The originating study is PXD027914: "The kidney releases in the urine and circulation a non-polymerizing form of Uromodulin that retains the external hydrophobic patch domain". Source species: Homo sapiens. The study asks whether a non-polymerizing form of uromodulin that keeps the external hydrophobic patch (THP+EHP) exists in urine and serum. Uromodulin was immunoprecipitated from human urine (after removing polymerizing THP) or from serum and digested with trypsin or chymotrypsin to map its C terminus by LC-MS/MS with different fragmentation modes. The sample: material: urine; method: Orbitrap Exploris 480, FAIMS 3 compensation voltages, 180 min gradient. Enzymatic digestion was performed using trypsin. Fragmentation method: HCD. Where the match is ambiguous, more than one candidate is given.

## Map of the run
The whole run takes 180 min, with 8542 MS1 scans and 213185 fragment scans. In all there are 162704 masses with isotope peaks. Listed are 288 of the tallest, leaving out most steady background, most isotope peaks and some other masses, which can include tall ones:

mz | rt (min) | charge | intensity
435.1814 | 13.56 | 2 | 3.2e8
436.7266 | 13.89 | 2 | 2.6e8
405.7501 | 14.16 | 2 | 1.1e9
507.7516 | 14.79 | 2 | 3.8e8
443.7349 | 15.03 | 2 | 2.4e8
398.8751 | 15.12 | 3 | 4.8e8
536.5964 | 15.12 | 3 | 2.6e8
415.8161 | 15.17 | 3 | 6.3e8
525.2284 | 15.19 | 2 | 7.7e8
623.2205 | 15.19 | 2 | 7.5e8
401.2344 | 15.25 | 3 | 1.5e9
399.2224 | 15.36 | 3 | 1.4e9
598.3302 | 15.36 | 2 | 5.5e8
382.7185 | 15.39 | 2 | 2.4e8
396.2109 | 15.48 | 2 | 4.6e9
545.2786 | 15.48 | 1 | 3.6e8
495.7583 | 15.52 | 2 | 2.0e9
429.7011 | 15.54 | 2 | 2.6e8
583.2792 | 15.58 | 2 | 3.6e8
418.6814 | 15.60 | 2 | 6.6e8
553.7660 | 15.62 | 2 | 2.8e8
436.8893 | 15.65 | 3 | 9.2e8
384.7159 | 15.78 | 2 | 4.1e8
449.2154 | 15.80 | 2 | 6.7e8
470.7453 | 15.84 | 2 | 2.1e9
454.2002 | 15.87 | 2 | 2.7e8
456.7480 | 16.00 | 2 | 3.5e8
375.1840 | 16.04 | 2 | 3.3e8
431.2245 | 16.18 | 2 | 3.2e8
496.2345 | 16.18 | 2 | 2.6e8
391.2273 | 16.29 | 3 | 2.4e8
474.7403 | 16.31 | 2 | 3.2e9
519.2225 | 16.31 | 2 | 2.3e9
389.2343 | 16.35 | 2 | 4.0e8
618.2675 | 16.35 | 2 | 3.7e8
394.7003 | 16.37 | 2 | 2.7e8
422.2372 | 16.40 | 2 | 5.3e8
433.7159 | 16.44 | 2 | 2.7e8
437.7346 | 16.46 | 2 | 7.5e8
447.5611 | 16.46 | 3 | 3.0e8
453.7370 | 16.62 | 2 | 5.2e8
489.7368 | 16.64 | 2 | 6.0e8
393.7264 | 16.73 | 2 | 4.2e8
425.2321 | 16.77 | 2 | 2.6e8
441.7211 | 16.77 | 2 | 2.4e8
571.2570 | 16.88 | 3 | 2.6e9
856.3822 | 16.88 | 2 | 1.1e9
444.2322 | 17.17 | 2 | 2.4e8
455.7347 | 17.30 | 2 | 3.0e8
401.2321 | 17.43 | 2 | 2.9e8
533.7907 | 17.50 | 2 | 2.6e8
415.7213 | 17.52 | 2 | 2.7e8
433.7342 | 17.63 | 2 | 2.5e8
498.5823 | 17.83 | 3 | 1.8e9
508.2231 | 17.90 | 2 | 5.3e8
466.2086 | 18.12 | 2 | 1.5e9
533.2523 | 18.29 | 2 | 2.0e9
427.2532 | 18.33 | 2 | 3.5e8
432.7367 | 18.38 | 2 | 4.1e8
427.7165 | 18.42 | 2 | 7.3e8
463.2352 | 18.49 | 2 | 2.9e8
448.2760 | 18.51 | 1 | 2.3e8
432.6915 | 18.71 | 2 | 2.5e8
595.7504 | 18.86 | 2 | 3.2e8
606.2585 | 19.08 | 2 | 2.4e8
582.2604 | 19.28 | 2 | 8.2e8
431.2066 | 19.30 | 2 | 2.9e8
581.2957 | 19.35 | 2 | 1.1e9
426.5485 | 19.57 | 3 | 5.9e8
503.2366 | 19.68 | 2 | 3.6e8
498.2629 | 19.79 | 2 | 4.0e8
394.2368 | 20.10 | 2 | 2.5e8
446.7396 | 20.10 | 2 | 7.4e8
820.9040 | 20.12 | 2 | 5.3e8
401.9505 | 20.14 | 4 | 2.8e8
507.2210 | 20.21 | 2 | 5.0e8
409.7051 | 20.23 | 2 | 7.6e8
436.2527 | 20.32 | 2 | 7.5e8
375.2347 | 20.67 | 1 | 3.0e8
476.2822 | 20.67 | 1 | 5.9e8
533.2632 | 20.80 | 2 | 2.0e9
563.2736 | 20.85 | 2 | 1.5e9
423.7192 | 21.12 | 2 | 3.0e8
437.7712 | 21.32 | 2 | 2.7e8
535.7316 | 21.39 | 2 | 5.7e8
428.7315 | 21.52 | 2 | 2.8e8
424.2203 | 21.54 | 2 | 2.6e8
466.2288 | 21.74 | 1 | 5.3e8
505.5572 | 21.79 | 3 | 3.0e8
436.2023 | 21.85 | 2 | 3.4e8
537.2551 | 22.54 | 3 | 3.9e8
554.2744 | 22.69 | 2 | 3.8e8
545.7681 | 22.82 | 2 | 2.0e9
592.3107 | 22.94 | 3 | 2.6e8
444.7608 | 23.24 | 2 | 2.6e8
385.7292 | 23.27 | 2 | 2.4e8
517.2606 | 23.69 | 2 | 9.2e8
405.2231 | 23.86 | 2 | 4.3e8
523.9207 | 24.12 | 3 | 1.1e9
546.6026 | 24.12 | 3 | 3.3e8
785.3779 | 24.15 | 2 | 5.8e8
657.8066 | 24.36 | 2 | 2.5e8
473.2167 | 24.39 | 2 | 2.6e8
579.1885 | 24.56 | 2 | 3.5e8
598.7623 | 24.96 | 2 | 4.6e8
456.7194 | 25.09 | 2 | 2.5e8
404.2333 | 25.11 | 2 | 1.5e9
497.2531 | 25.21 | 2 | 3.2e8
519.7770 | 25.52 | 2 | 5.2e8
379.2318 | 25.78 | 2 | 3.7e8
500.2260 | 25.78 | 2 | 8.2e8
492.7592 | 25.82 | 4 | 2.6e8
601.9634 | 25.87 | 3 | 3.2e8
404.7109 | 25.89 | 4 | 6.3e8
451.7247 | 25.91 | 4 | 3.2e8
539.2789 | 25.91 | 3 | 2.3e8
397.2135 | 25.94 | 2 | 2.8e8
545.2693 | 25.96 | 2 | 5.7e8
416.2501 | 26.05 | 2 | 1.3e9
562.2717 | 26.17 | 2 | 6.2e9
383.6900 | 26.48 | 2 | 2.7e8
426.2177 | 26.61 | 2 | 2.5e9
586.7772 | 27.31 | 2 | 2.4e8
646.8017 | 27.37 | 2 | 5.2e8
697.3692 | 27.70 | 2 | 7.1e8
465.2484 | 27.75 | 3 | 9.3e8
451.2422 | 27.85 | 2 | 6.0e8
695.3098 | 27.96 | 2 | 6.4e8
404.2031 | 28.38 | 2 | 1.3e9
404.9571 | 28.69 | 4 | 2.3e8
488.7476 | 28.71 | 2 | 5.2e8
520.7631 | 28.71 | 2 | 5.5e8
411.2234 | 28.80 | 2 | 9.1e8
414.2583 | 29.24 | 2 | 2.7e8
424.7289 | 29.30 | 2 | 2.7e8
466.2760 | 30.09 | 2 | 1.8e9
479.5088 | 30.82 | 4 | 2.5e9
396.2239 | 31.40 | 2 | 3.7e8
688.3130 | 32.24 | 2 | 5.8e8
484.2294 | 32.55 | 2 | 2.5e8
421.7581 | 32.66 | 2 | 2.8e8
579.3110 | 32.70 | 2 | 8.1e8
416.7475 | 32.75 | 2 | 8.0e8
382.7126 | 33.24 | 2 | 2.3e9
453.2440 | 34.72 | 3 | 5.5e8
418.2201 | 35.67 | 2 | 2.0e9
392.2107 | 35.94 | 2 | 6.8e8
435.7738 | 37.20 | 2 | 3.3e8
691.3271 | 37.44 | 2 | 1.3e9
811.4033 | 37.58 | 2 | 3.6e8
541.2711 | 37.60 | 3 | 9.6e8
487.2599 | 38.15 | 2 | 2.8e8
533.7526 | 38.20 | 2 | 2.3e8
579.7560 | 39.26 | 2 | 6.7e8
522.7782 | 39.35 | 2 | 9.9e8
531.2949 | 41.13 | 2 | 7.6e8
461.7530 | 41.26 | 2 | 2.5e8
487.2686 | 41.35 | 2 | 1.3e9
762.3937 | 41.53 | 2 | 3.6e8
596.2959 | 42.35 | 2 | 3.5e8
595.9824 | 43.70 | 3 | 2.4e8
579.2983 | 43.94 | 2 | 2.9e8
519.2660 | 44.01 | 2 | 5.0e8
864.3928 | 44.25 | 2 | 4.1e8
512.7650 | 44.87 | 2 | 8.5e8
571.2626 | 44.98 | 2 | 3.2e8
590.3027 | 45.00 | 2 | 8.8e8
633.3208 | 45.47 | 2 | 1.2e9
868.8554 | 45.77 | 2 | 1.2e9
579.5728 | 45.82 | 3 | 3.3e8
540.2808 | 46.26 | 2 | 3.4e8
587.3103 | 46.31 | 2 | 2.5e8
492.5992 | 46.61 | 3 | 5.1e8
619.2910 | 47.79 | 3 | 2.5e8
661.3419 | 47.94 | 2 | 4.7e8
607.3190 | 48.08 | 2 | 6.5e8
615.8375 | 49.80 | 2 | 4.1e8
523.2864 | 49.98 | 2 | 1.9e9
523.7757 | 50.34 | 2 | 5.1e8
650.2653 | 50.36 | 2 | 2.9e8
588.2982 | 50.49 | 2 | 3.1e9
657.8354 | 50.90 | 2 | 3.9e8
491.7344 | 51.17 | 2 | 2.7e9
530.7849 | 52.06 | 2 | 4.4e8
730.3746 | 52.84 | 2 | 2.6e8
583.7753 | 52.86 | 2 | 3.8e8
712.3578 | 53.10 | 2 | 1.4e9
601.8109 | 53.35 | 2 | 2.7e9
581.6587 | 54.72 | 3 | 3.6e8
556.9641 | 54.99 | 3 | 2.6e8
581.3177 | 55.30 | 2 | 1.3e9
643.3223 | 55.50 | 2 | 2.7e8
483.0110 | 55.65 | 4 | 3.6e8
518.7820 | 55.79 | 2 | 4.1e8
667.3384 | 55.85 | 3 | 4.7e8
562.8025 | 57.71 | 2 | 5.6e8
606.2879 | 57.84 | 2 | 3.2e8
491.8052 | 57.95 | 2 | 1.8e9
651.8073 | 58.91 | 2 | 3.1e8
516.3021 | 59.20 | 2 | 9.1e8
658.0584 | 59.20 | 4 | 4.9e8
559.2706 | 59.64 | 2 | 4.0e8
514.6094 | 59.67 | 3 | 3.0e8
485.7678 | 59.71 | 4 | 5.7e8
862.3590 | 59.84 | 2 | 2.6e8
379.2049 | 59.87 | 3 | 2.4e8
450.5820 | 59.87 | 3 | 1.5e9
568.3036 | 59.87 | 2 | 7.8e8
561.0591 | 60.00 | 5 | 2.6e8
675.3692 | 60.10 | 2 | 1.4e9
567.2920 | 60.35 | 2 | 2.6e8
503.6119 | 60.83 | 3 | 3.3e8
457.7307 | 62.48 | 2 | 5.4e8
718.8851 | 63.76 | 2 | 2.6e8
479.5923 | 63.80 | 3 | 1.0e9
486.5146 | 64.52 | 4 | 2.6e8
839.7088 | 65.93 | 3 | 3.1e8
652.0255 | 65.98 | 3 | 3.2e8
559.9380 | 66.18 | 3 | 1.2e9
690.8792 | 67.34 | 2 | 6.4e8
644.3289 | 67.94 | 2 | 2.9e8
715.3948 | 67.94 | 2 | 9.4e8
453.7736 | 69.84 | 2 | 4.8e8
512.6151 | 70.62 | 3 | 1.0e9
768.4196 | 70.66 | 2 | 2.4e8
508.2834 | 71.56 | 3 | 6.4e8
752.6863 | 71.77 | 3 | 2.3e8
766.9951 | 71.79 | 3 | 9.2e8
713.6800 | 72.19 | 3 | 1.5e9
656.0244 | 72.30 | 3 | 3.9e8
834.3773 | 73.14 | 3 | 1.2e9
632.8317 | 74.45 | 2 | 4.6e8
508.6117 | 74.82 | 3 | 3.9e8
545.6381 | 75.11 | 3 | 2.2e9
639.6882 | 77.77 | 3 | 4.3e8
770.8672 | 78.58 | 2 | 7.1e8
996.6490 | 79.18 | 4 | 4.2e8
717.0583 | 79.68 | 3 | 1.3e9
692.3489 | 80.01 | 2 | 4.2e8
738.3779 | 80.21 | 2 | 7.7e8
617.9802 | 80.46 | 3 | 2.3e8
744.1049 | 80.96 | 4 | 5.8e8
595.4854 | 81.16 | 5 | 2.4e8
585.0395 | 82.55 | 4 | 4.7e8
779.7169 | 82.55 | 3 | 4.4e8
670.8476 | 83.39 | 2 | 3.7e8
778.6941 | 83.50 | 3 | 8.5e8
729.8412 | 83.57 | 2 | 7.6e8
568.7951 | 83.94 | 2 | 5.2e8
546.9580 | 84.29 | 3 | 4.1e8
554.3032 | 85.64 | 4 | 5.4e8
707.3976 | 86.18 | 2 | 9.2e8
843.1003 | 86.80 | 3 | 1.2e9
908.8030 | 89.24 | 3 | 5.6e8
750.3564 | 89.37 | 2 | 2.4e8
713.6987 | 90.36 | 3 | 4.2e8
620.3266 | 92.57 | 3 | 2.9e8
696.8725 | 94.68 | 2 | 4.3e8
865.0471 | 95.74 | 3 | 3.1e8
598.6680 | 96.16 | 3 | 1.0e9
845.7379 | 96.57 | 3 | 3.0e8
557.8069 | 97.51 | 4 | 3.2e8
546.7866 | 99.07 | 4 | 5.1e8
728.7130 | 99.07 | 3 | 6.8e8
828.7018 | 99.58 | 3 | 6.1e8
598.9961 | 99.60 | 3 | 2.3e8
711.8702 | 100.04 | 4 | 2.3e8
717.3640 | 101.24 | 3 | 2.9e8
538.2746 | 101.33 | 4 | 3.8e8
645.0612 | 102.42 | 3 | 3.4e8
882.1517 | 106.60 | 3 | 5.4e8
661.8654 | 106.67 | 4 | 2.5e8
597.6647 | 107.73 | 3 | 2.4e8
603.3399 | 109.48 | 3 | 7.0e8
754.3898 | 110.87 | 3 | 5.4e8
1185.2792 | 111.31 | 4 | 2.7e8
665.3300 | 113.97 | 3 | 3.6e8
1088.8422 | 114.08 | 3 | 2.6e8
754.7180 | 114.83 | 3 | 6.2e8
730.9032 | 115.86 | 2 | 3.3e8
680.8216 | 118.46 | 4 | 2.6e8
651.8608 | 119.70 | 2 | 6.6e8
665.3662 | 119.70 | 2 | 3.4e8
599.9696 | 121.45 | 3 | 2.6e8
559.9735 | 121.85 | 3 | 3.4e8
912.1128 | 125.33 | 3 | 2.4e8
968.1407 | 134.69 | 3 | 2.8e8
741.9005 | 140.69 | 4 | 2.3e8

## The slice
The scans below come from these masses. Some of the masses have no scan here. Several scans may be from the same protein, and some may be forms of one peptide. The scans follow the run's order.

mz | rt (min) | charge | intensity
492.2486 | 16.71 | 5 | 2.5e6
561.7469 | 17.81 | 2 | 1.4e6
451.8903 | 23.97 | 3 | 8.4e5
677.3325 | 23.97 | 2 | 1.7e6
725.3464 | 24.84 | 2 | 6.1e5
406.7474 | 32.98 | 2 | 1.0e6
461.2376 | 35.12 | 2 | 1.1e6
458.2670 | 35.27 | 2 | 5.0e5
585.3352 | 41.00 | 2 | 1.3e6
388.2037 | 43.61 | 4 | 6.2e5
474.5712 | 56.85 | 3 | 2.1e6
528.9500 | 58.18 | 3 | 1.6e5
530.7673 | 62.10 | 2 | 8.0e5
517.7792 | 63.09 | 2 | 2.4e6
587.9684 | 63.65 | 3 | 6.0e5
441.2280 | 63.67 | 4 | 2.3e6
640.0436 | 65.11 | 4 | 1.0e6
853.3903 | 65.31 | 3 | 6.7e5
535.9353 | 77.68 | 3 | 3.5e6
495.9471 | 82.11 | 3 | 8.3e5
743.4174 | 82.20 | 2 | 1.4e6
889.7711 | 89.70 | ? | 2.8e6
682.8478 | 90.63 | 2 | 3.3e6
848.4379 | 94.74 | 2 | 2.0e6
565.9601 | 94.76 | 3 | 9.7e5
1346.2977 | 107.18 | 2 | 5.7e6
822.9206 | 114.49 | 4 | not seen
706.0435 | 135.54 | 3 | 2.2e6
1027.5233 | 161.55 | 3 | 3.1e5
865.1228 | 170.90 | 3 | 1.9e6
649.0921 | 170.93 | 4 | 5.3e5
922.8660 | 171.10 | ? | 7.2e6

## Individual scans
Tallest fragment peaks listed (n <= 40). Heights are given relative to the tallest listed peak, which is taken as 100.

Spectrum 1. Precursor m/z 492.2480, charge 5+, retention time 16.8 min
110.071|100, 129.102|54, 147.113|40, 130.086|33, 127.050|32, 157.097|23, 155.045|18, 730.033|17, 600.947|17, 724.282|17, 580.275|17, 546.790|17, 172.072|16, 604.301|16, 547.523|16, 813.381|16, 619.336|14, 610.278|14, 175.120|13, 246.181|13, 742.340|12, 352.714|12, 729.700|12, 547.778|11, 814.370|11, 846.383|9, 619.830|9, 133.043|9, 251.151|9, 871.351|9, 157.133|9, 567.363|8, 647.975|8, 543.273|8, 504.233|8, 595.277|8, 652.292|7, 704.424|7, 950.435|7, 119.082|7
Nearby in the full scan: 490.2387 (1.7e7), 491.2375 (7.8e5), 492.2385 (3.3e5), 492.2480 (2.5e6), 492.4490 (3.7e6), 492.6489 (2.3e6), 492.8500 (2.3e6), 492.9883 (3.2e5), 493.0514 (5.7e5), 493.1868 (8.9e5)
Rank 1: VGNPLDRDTDHGPQNHHAHLVK
Probability correct: 90%
Ions assigned:
- 110.071: H immonium
- 129.102: a2
- 130.086: y1-NH3
- 147.113: y1
- 157.097: b2
- 172.072: int(GN)
- 246.181: y2
- 251.151: int(HL)
- 352.714: y6^2
- 567.363: y5
- 619.336: y11^2
- 704.424: y6
- 729.700: y19^3
- 730.033: y19^3 M+1

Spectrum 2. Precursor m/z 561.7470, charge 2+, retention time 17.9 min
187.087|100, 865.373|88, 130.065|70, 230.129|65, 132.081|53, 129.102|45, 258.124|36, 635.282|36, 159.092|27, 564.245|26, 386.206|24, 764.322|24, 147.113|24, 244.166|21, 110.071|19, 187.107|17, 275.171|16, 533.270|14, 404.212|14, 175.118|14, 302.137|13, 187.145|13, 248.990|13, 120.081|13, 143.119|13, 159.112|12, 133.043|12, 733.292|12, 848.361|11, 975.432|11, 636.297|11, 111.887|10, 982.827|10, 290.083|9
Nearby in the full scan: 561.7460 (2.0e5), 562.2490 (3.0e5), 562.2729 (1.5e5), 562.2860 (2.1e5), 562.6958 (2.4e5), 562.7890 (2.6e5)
Rank 1: AWTEAC(cam)EQK
Probability correct: 99%
Ions assigned:
- 129.102: y1-H2O
- 133.043: C(cam) immonium
- 147.113: y1
- 159.092: W immonium
- 230.129: a2
- 258.124: b2
- 275.171: y2
- 290.083: int(C(cam)E)
- 302.137: int(TEA)
- 386.206: y3-H2O
- 404.212: y3
- 564.245: y4
- 635.282: y5
- 764.322: y6
- 865.373: y7

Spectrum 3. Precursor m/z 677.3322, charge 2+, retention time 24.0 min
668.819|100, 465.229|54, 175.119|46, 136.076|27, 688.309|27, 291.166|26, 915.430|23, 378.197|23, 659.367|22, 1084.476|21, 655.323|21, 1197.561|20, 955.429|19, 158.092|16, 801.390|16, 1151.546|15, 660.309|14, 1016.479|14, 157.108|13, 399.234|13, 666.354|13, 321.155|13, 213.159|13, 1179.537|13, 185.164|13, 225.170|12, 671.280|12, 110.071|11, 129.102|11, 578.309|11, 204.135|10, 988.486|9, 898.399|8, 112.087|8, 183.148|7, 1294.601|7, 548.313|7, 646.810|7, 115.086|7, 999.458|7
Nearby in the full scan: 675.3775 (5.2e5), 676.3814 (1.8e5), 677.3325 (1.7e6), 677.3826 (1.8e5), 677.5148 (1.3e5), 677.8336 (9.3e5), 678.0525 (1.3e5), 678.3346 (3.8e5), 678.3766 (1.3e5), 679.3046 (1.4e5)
Rank 1: RLEC(cam)EINTYR
Probability correct: 99%
Ions assigned:
- 112.087: R-NH3 immonium
- 136.076: Y immonium
- 157.108: y1-H2O
- 158.092: y1-NH3
- 175.119: y1
- 321.155: y2-NH3
- 399.234: b3
- 660.309: a5
- 666.354: y5
- 668.819: prec-NH3^2
- 671.280: b5-NH3
- 688.309: b5
- 801.390: b6
- 898.399: b7-NH3
- 915.430: b7
- 955.429: y7
- 988.486: a8
- 999.458: b8-NH3
- 1016.479: b8
- 1084.476: y8
- 1151.546: a9
- 1179.537: b9
- 1197.561: y9

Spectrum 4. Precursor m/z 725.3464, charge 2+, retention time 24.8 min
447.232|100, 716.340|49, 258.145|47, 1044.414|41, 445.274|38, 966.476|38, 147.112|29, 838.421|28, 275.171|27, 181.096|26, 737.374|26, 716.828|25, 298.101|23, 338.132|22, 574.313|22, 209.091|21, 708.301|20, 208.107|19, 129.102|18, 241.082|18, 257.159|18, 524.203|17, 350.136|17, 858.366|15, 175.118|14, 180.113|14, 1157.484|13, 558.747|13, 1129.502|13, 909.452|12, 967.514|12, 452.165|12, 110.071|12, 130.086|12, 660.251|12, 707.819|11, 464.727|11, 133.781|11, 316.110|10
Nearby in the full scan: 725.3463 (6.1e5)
Rank 1: QPEEGATYEGIQK
Probability correct: 99%
Ions assigned:
- 129.102: y1-H2O
- 130.086: y1-NH3
- 147.112: y1
- 208.107: b2-H2O
- 209.091: b2-NH3
- 257.159: y2-H2O
- 258.145: y2-NH3
- 275.171: y2
- 298.101: int(EEG-H2O)
- 316.110: int(EEG)
- 338.132: b3-NH3
- 445.274: y4
- 524.203: b5-NH3
- 574.313: y5
- 716.340: prec-H2O^2
- 716.828: prec-NH3^2
- 737.374: y6
- 838.421: y7
- 858.366: b8-H2O
- 909.452: y8
- 966.476: y9
- 1044.414: b10-H2O
- 1157.484: b11-H2O

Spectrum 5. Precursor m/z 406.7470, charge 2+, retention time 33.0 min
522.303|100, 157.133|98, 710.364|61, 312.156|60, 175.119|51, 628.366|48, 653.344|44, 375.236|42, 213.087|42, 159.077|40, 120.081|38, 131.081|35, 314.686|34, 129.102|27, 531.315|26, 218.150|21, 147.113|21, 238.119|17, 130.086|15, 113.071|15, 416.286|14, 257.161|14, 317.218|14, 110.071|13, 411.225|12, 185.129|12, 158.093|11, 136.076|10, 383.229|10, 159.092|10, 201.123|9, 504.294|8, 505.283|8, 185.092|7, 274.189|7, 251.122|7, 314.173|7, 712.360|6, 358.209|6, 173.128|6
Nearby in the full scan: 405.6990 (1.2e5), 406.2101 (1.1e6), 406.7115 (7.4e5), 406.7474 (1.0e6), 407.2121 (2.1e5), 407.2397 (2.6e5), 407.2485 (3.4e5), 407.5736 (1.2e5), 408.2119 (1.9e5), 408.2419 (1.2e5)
Rank 1: ALPDVVAK
Probability correct: 99%
Ions assigned:
- 129.102: y1-H2O
- 130.086: y1-NH3
- 147.113: y1
- 157.133: a2
- 185.129: b2
- 201.123: y2-NH3
- 218.150: y2
- 312.156: int(PDV)
- 314.173: int(DVV)
- 314.686: y6^2
- 317.218: y3
- 411.225: int(PDVV)
- 416.286: y4
- 531.315: y5
- 628.366: y6

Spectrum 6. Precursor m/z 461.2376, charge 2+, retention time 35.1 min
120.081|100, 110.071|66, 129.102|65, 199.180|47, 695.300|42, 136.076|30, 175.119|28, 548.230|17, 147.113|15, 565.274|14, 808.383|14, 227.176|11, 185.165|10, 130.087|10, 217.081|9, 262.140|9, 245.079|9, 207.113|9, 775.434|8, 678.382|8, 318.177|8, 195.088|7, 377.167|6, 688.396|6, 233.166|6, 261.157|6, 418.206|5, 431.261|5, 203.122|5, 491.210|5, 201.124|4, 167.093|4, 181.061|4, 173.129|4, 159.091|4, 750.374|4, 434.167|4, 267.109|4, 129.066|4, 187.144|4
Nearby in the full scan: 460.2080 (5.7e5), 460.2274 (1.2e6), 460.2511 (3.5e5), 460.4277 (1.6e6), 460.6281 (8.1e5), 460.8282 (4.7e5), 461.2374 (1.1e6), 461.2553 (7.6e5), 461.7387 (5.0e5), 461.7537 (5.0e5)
Rank 1: ILFGNDDK
Probability correct: 99%
Ions assigned:
- 120.081: F immonium
- 129.102: y1-H2O
- 130.087: y1-NH3
- 147.113: y1
- 199.180: a2
- 227.176: b2
- 262.140: y2
- 377.167: y3
- 431.261: b4
- 434.167: int(FGND)
- 491.210: y4
- 548.230: y5
- 695.300: y6
- 808.383: y7

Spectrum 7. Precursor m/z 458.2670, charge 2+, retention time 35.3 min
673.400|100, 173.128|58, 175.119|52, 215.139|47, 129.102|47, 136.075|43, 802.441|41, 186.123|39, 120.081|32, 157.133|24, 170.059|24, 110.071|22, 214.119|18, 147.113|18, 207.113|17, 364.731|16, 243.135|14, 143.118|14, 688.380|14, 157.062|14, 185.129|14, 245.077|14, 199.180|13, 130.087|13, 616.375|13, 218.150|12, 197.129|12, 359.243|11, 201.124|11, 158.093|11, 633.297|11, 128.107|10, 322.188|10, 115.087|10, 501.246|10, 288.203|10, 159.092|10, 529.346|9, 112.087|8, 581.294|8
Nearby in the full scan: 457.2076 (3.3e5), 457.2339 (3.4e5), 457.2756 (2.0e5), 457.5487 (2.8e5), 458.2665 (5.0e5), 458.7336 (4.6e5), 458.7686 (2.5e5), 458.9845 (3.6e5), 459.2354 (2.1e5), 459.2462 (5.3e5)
Rank 1: LEGSGLALR
Probability correct: 99%
Ions assigned:
- 112.087: R-NH3 immonium
- 158.093: y1-NH3
- 175.119: y1
- 215.139: a2
- 243.135: b2
- 288.203: y2
- 359.243: y3
- 529.346: y5
- 616.375: y6
- 673.400: y7
- 802.441: y8

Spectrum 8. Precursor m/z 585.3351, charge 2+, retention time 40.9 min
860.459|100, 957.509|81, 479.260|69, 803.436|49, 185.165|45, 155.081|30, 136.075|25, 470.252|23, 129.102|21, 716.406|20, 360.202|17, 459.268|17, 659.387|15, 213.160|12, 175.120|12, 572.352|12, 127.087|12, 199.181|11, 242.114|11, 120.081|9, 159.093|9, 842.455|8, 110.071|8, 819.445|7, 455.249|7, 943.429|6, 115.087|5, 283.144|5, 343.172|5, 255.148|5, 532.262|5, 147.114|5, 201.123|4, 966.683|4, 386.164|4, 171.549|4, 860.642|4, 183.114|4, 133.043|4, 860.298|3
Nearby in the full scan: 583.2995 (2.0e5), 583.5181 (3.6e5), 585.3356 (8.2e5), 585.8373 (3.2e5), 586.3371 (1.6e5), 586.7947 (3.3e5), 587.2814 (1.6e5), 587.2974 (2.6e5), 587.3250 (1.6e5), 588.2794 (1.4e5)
Rank 1: VLPGSGSLVGQR
Probability correct: 99%
Ions assigned:
- 127.087: int(PG-CO)
- 155.081: int(PG)
- 175.120: y1
- 183.114: int(SL-H2O)
- 185.165: a2
- 201.123: int(SL)
- 213.160: b2
- 242.114: int(PGS)
- 343.172: y3-NH3
- 360.202: y3
- 386.164: int(PGSGS)
- 459.268: y4
- 470.252: y10-H2O^2
- 479.260: y10^2
- 572.352: y5
- 659.387: y6
- 716.406: y7
- 803.436: y8
- 842.455: y9-H2O
- 860.459: y9
- 957.509: y10

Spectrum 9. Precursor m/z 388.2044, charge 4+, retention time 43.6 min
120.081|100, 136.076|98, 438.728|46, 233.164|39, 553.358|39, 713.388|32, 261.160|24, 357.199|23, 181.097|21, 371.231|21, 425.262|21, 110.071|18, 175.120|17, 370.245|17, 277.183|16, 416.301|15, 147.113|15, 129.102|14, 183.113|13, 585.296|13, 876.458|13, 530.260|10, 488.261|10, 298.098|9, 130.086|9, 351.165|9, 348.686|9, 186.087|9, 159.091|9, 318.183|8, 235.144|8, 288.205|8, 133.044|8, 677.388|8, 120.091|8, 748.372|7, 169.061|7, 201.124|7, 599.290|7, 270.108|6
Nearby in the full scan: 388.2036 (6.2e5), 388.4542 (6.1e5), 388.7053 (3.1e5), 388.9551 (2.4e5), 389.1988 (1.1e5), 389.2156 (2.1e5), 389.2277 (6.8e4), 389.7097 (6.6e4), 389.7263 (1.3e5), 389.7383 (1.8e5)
Rank 1: LFGQEVYC(cam)HLRK
Probability correct: 99%
Ions assigned:
- 110.071: H immonium
- 120.081: F immonium
- 129.102: y1-H2O
- 130.086: y1-NH3
- 133.044: C(cam) immonium
- 136.076: Y immonium
- 147.113: y1
- 186.087: int(GQ)
- 233.164: a2
- 261.160: b2
- 277.183: y4^2
- 298.098: int(C(cam)H)
- 318.183: b3
- 348.686: y5-NH3^2
- 357.199: y5^2
- 416.301: y3
- 438.728: y6^2
- 488.261: y7^2
- 553.358: y4
- 713.388: y5
- 876.458: y6

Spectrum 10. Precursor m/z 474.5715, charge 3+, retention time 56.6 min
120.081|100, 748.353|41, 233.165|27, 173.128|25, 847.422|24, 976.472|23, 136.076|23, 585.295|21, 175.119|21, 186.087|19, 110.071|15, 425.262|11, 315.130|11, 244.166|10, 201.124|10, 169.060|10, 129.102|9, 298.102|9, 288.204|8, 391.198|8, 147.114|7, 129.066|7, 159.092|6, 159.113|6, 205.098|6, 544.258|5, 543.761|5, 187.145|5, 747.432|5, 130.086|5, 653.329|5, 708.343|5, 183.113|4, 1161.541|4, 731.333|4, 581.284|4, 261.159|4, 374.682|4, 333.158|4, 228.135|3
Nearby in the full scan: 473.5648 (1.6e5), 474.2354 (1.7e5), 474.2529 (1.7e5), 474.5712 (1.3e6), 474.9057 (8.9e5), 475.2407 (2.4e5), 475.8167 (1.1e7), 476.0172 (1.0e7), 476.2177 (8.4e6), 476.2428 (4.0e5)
Against scan 9, the neutral mass is about 128.10 Da lighter. Recurring here: that scan's b2. Shifted by that mass, divided by the ion's charge: that scan's y3 to 288.204 (y2 here), y4 to 425.262 (y3 here), y5 to 585.295 (y4 here), y6 to 748.353 (y5 here), y6^2 to 374.682 (y5^2 here).
Rank 1: LFGQEVYC(cam)HLR
Probability correct: 99%
Ions assigned:
- 110.071: H immonium
- 120.081: F immonium
- 136.076: Y immonium
- 175.119: y1
- 186.087: int(GQ)
- 205.098: int(FG)
- 233.165: a2
- 261.159: b2
- 288.204: y2
- 315.130: int(GQE)
- 333.158: int(FGQ)
- 374.682: y5^2
- 425.262: y3
- 543.761: y8-H2O^2
- 544.258: y8-NH3^2
- 581.284: y9^2
- 585.295: y4
- 731.333: y5-NH3
- 748.353: y5
- 847.422: y6
- 976.472: y7
- 1161.541: y9

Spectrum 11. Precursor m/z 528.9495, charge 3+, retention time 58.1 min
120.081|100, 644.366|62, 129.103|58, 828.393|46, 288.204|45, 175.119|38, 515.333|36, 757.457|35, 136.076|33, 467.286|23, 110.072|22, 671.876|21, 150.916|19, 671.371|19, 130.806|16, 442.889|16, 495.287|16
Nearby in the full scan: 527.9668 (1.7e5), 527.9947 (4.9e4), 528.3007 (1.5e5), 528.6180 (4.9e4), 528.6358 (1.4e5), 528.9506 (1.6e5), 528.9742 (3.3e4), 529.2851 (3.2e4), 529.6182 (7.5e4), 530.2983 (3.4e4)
Rank 1: LERDNAELENLIR
Probability correct: 90%
Ions assigned:
- 175.119: y1
- 288.204: y2
- 515.333: y4
- 644.366: y5
- 757.457: y6
- 828.393: b7

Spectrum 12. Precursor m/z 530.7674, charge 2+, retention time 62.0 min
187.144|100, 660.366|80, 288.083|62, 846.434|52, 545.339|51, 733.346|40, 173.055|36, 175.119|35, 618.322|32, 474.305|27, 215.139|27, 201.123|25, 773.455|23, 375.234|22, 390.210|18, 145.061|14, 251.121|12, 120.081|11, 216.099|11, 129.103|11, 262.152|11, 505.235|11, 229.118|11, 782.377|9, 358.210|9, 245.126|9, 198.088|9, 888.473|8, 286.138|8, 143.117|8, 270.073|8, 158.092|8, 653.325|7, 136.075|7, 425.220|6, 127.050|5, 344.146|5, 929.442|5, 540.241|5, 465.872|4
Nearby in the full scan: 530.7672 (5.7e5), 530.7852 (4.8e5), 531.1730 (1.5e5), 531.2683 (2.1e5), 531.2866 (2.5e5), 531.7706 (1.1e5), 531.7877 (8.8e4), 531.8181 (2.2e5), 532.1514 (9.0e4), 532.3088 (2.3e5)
Rank 1: DGDLDAVLSR
Probability correct: 99%
Ions assigned:
- 145.061: a2
- 158.092: y1-NH3
- 173.055: b2
- 175.119: y1
- 201.123: int(LS)
- 229.118: int(DL)
- 245.126: y2-NH3
- 262.152: y2
- 270.073: b3-H2O
- 286.138: int(GDL)
- 288.083: b3
- 344.146: int(DLD)
- 358.210: y3-NH3
- 375.234: y3
- 474.305: y4
- 545.339: y5
- 660.366: y6
- 773.455: y7
- 888.473: y8

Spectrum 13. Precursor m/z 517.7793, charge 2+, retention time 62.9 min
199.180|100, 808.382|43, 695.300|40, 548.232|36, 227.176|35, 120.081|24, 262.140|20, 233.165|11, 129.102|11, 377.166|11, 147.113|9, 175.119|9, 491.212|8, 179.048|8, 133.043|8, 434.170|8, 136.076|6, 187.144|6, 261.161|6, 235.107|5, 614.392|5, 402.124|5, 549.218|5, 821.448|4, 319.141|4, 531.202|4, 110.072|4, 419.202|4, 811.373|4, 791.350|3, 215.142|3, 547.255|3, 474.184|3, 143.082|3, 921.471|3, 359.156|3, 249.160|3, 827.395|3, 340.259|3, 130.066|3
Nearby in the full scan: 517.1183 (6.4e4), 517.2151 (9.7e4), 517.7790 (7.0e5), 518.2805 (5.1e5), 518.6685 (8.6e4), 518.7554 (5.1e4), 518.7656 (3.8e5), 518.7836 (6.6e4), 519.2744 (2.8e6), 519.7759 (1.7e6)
Against scan 6, this peptide measures about 113.08 Da heavier. Shared peaks include that scan's b2, y1, y2, y3, y4, y5, y6 and y7.
Rank 1: LILFGNDDK
Probability correct: 99%
Ions assigned:
- 120.081: F immonium
- 129.102: y1-H2O
- 147.113: y1
- 199.180: a2
- 227.176: b2
- 233.165: int(LF-CO)
- 261.161: int(LF)
- 262.140: y2
- 319.141: int(FGN)
- 340.259: b3
- 359.156: y3-H2O
- 377.166: y3
- 402.124: int(GNDD)
- 434.170: int(FGND)
- 474.184: y4-NH3
- 491.212: y4
- 531.202: y5-NH3
- 548.232: y5
- 695.300: y6
- 791.350: y7-NH3
- 808.382: y7
- 921.471: y8

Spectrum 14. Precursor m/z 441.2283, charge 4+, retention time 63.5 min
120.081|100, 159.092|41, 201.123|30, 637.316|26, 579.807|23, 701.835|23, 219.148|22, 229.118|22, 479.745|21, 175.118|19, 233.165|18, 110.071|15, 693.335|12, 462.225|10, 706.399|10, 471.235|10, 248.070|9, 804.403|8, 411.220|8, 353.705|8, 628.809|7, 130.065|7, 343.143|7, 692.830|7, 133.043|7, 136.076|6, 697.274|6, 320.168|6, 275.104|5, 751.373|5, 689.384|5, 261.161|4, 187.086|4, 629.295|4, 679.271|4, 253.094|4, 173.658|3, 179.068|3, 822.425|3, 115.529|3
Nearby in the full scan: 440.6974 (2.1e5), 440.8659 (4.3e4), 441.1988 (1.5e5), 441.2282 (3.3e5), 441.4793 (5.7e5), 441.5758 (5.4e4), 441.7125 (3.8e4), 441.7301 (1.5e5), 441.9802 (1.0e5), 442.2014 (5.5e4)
Rank 1: LFVEDSIHDEFVRR
Probability correct: 99%
Ions assigned:
- 110.071: H immonium
- 120.081: F immonium
- 175.118: y1
- 201.123: int(SI)
- 229.118: int(VE)
- 233.165: a2
- 253.094: int(HD)
- 261.161: b2
- 320.168: y7^3
- 353.705: y5^2
- 411.220: y6^2
- 471.235: b8^2
- 479.745: y7^2
- 579.807: y9^2
- 628.809: y10-NH3^2
- 637.316: y10^2
- 689.384: y5-NH3
- 692.830: y11-H2O^2
- 693.335: y11-NH3^2
- 701.835: y11^2
- 706.399: y5
- 751.373: y12^2
- 804.403: b7

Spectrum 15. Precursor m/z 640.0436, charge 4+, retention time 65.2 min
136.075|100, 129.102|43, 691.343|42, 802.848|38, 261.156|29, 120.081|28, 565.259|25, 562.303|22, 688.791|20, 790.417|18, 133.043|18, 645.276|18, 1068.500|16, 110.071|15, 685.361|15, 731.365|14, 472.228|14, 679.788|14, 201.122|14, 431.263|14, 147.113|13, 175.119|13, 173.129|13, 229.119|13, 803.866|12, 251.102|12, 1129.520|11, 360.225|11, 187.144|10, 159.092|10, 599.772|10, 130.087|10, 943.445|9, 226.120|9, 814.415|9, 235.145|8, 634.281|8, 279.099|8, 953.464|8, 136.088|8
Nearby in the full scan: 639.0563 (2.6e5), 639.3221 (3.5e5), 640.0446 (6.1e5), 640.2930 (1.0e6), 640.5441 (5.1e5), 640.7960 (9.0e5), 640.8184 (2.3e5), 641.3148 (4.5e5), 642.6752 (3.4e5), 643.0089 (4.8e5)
Rank 1: KLRGDDEEGEC(cam)SIDYVEMAVNK
Probability correct: 99%
Ions assigned:
- 129.102: y1-H2O
- 130.087: y1-NH3
- 133.043: C(cam) immonium
- 136.075: Y immonium
- 147.113: y1
- 173.129: int(SI-CO)
- 201.122: int(SI)
- 229.119: int(ID)
- 251.102: int(DY-CO)
- 261.156: y2
- 279.099: int(DY)
- 360.225: y3
- 431.263: y4
- 472.228: b8^2
- 562.303: y5
- 565.259: b10^2
- 645.276: b11^2
- 679.788: b12-H2O^2
- 685.361: b6
- 688.791: b12^2
- 691.343: y6
- 790.417: y7
- 802.848: b14^2
- 814.415: b7
- 943.445: b8
- 953.464: y8
- 1068.500: y9
- 1129.520: b10

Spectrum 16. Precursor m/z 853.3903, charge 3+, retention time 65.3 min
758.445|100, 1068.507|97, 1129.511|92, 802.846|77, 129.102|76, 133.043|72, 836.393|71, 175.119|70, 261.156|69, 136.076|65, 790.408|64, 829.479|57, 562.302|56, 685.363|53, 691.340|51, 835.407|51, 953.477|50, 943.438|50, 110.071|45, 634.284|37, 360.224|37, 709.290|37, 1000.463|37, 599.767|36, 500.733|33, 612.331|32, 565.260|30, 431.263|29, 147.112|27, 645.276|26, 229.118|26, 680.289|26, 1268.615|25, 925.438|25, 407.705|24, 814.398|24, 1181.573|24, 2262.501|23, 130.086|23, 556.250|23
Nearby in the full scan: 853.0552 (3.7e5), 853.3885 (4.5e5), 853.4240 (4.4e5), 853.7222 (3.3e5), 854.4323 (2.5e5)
Rank 1: KLRGDDEEGEC(cam)SIDYVEMAVNK at M+1
Probability correct: 99%
Ions assigned:
- 129.102: y1-H2O
- 130.086: y1-NH3
- 133.043: C(cam) immonium
- 136.076: Y immonium
- 147.112: y1
- 229.118: int(ID)
- 261.156: y2
- 360.224: y3
- 407.705: b7^2
- 431.263: y4
- 500.733: b9^2
- 556.250: b10-H2O^2
- 562.302: y5
- 565.260: b10^2
- 645.276: b11^2
- 680.289: b12-NH3^2
- 685.363: b6
- 691.340: y6
- 790.408: y7
- 802.846: b14^2
- 814.398: b7
- 925.438: b8-H2O
- 943.438: b8
- 953.477: y8
- 1000.463: b9
- 1068.507: y9
- 1129.511: b10
- 1181.573: y10
- 1268.615: y11

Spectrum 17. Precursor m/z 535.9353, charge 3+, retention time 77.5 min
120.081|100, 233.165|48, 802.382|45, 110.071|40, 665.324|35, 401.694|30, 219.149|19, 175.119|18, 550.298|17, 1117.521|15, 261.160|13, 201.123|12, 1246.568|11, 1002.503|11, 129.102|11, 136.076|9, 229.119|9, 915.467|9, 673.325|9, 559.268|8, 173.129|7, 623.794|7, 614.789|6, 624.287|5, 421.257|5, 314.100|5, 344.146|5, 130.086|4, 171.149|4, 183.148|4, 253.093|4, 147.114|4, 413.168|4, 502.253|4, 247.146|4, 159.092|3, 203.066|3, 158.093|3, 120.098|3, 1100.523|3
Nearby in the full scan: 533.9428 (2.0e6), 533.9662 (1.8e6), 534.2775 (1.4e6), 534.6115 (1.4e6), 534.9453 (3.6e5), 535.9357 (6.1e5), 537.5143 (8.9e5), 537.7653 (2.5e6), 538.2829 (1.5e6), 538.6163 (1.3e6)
Against scan 14, this peptide measures about 156.10 Da lighter. Recurring here: scan 14's b2 and y1. Moved by the same mass, divided by the ion's charge: that scan's y5 to 550.298 (y4 here), y7^2 to 401.694 (y6^2 here), y10^2 to 559.268 (y9^2 here), y11^2 to 623.794 (y10^2 here), y12^2 to 673.325 (y11^2 here).
Rank 1: LFVEDSIHDEFVR
Probability correct: 99%
Ions assigned:
- 110.071: H immonium
- 120.081: F immonium
- 158.093: y1-NH3
- 173.129: int(SI-CO)
- 175.119: y1
- 201.123: int(SI)
- 203.066: int(DS)
- 219.149: int(FV-CO)
- 229.119: int(VE)
- 233.165: a2
- 247.146: int(FV)
- 253.093: int(HD)
- 261.160: b2
- 344.146: int(VED)
- 401.694: y6^2
- 421.257: y3
- 550.298: y4
- 559.268: y9^2
- 614.789: y10-H2O^2
- 623.794: y10^2
- 665.324: y5
- 673.325: y11^2
- 802.382: y6
- 915.467: y7
- 1002.503: y8
- 1117.521: y9
- 1246.568: y10

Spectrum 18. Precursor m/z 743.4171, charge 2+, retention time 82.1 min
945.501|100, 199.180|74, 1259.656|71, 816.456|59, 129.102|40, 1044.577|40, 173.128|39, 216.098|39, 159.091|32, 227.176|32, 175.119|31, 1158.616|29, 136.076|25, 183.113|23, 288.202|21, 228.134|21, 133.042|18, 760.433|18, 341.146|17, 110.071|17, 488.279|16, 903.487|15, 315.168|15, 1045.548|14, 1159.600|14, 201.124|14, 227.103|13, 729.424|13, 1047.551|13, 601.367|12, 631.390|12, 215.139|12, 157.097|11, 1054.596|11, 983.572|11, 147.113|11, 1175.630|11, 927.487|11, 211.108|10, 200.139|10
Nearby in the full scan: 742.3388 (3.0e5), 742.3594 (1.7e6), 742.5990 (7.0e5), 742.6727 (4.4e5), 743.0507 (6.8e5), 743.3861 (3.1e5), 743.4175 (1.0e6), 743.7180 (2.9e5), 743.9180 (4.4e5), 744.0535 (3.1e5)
Rank 1: LITNVESQLAEIR
Probability correct: 99%
Ions assigned:
- 175.119: y1
- 199.180: a2
- 215.139: int(IT)
- 216.098: int(TN)
- 227.176: b2
- 288.202: y2
- 315.168: int(TNV)
- 488.279: y4
- 601.367: y5
- 729.424: y6
- 816.456: y7
- 927.487: y8-H2O
- 945.501: y8
- 1044.577: y9
- 1158.616: y10
- 1259.656: y11

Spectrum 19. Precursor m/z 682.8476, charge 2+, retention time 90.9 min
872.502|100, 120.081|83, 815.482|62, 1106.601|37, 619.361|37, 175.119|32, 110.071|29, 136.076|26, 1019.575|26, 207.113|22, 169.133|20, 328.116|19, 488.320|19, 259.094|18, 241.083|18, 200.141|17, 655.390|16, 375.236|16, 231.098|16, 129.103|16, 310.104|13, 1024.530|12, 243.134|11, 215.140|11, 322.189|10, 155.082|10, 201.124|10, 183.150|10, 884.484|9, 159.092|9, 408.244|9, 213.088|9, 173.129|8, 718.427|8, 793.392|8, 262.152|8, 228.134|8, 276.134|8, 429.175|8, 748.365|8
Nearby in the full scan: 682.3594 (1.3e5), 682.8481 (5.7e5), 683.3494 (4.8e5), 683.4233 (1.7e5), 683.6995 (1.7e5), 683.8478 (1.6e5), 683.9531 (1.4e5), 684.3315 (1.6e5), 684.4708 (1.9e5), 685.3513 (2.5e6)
Rank 1: EESFGPVMIISR
Probability correct: 99%
Ions assigned:
- 120.081: F immonium
- 155.082: int(GP)
- 173.129: int(IS-CO)
- 175.119: y1
- 201.124: int(IS)
- 231.098: a2
- 241.083: b2-H2O
- 259.094: b2
- 262.152: y2
- 328.116: b3-H2O
- 375.236: y3
- 408.244: y7^2
- 488.320: y4
- 619.361: y5
- 718.427: y6
- 815.482: y7
- 872.502: y8
- 1019.575: y9
- 1106.601: y10

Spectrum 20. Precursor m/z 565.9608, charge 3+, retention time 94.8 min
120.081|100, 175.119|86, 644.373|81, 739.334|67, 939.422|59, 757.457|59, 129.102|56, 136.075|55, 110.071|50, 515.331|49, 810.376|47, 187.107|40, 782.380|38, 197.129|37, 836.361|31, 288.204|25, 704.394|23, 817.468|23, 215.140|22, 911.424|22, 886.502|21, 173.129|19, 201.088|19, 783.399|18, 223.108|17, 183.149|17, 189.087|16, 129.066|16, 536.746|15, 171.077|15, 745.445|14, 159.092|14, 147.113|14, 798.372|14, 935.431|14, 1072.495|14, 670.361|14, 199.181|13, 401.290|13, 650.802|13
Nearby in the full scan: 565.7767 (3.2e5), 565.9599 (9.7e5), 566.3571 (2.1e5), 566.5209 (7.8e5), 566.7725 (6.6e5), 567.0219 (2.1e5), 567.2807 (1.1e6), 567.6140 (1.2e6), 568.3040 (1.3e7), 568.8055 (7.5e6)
Compared with scan 11, this peptide measures about 111.03 Da heavier. Shared peaks include that scan's y1, y2, y4, y5 and y6. Moved by the same mass: scan 11's b7 to 939.422 (b8 here).
Rank 1: (pyro)-QLERDNAELENLIR
Probability correct: 99%
Ions assigned:
- 175.119: y1
- 197.129: a2
- 201.088: int(AE)
- 288.204: y2
- 401.290: y3
- 515.331: y4
- 644.373: y5
- 739.334: b6
- 757.457: y6
- 782.380: a7
- 810.376: b7
- 886.502: y7
- 911.424: a8
- 939.422: b8

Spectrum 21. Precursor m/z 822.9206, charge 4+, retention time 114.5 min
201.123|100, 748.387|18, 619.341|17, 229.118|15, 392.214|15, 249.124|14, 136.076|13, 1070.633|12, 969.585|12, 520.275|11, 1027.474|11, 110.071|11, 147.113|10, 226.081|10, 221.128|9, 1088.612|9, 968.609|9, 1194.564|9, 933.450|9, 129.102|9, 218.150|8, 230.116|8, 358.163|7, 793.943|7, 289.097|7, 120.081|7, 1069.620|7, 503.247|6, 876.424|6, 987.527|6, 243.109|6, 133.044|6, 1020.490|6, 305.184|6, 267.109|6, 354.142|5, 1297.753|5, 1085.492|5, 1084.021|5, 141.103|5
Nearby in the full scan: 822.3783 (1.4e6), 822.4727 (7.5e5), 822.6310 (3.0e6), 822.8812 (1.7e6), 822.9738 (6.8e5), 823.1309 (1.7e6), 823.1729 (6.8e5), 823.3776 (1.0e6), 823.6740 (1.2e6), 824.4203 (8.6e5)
Rank 1: TSETINPTDGSVIC(cam)QVSLAQVTDVDKAVAAAK
Probability correct: 60%
Ions assigned:
- 129.102: y1-H2O
- 133.044: C(cam) immonium
- 147.113: y1
- 201.123: y2-NH3
- 218.150: y2
- 793.943: y16^2
- 987.527: y19^2
- 1085.492: b11-H2O
- 1088.612: y11

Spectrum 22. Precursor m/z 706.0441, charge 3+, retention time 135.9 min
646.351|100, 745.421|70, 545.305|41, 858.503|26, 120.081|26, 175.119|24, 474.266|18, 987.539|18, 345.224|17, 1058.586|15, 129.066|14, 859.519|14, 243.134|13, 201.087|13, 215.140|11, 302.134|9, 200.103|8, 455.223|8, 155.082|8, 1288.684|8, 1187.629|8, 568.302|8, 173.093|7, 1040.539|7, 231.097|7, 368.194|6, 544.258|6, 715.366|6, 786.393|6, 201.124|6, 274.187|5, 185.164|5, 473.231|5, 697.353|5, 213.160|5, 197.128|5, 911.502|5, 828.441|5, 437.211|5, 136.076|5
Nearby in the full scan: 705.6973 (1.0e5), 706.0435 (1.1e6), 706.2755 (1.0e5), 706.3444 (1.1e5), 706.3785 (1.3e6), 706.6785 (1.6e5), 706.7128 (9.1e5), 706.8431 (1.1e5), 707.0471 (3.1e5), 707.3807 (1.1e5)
Rank 1: GAASSVLELTEAELVTAEAVR
Probability correct: 99%
Ions assigned:
- 129.066: b2
- 155.082: int(TA-H2O)
- 173.093: int(TA)
- 175.119: y1
- 185.164: int(VL-CO)
- 197.128: int(LT-H2O)
- 200.103: b3
- 201.087: int(EA)
- 201.124: int(VT)
- 213.160: int(VL)
- 215.140: int(LT)
- 231.097: int(TE)
- 243.134: int(LE)
- 274.187: y2
- 302.134: int(TEA)
- 345.224: y3
- 455.223: b6-H2O
- 473.231: b6
- 474.266: y4
- 545.305: y5
- 568.302: b7-H2O
- 646.351: y6
- 697.353: b8-H2O
- 715.366: b8
- 745.421: y7
- 828.441: b9
- 858.503: y8
- 987.539: y9
- 1040.539: b11-H2O
- 1058.586: y10
- 1187.629: y11
- 1288.684: y12

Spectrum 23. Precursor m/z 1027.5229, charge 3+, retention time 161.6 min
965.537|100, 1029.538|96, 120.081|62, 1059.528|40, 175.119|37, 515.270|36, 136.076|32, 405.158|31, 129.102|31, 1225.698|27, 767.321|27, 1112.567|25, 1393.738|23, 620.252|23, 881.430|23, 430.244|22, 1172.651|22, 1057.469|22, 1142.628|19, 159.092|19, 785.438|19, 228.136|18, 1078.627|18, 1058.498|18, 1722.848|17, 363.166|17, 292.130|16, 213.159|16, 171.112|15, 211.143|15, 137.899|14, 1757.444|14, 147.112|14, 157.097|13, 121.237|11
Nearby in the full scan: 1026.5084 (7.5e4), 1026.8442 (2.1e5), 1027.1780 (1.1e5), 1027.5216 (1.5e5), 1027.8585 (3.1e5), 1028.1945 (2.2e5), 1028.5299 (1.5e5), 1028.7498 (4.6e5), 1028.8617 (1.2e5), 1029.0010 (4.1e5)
Rank 1: YQALGAELNVLPFC(cam)SQFIPM(ox)EIISAPR
Probability correct: 90%
Ions assigned:
- 120.081: F immonium
- 136.076: Y immonium
- 171.112: int(LG)
- 175.119: y1
- 211.143: int(LP)
- 213.159: int(VL)
- 228.136: int(LN)
- 292.130: b2
- 363.166: b3
- 405.158: int(PFC(cam))
- 430.244: y4
- 515.270: y9^2
- 620.252: int(PFC(cam)SQ)
- 767.321: int(PFC(cam)SQF)
- 785.438: y7
- 965.537: y9-CH4SO
- 1029.538: y9
- 1059.528: b10
- 1078.627: y10-CH4SO
- 1142.628: y10
- 1172.651: b11
- 1225.698: y11-CH4SO

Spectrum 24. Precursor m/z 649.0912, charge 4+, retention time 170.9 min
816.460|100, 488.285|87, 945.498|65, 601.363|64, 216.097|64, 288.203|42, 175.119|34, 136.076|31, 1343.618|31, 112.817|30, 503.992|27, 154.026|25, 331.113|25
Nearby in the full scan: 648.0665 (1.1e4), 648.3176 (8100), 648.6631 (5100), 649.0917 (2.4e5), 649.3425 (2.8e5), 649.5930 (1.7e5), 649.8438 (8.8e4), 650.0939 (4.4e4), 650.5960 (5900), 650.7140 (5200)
Compared with scan 18, the neutral mass is about 1107.52 Da heavier. Recurring here: that scan's y1, y2, y4, y5, y7 and y8.
Rank 1: YSSQLSQVQSLITNVESQLAEIR
Probability correct: 90%
Ions assigned:
- 136.076: Y immonium
- 175.119: y1
- 216.097: int(SQ)
- 288.203: y2
- 488.285: y4
- 601.363: y5
- 816.460: y7
- 945.498: y8

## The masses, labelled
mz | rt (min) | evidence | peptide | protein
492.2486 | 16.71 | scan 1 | VGNPLDRDTDHGPQNHHAHLVK | ALDH1L1
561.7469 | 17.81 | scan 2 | AWTEAC(cam)EQK | ALDH1L1
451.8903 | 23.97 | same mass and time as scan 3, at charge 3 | RLEC(cam)EINTYR | KRT31 (or a close relative), a contaminant
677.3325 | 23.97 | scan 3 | RLEC(cam)EINTYR | KRT31 (or a close relative), a contaminant
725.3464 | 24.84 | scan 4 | QPEEGATYEGIQK | ALDH1L1 (or a close relative)
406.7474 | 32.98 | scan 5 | ALPDVVAK | ALDH1L1
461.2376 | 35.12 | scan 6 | ILFGNDDK | ALDH1L1
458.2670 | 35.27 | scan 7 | LEGSGLALR | PRDX3
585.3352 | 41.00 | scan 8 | VLPGSGSLVGQR | ALDH1L1
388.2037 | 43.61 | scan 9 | LFGQEVYC(cam)HLRK | ALDH1L1
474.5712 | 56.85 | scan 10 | LFGQEVYC(cam)HLR | ALDH1L1
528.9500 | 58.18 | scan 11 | LERDNAELENLIR | KRT31 (or a close relative), a contaminant
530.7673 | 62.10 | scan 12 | DGDLDAVLSR | ALDH1L1
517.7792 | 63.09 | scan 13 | LILFGNDDK | ALDH1L1
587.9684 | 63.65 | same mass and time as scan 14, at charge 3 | LFVEDSIHDEFVRR | ALDH1L1
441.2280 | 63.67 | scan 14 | LFVEDSIHDEFVRR | ALDH1L1
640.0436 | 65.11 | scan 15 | KLRGDDEEGEC(cam)SIDYVEMAVNK | ALDH1L1
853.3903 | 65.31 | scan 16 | KLRGDDEEGEC(cam)SIDYVEMAVNK at M+1 | ALDH1L1
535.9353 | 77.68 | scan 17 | LFVEDSIHDEFVR | ALDH1L1
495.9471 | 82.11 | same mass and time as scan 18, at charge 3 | LITNVESQLAEIR | KRT31 (or a close relative), a contaminant
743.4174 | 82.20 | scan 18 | LITNVESQLAEIR | KRT31 (or a close relative), a contaminant
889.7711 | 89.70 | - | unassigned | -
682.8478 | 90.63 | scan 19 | EESFGPVMIISR | ALDH1L1
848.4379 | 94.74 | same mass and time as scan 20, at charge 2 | (pyro)-QLERDNAELENLIR | KRT31 (or a close relative), a contaminant
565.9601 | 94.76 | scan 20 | (pyro)-QLERDNAELENLIR | KRT31 (or a close relative), a contaminant
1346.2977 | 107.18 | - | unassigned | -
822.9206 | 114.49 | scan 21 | TSETINPTDGSVIC(cam)QVSLAQVTDVDKAVAAAK (uncertain) | ALDH1L1, if the peptide is right
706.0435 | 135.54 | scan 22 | GAASSVLELTEAELVTAEAVR | ALDH1L1
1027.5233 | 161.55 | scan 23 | YQALGAELNVLPFC(cam)SQFIPM(ox)EIISAPR | ALDH1L1
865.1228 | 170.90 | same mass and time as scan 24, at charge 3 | YSSQLSQVQSLITNVESQLAEIR | KRT31 (or a close relative), a contaminant
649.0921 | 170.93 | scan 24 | YSSQLSQVQSLITNVESQLAEIR | KRT31 (or a close relative), a contaminant
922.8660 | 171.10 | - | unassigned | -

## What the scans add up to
- Scans 1, 2, 4, 5, 6, 8, 9, 10, 12, 13, 14, 15, 16, 17, 19, 22 and 23: 16 peptides of Cytosolic 10-formyltetrahydrofolate dehydrogenase (ALDH1L1, O75891). These scans cover residues 10-21, 65-99, 193-205, 233-241, 277-285, 308-328, 394-415, 625-636, 713-726, 736-757, 803-814 and 817-826 of its 902 residues. 1 of the peptides could also come from a close relative. Scan 21 may belong here too.
- Scans 3, 11, 18, 20 and 24: 5 peptides of Keratin, type I cuticular Ha1 (KRT31, Q15323), a common contaminant. These scans cover residues 76-89, 307-329 and 348-357 of its 416 residues. Each could also come from a close relative.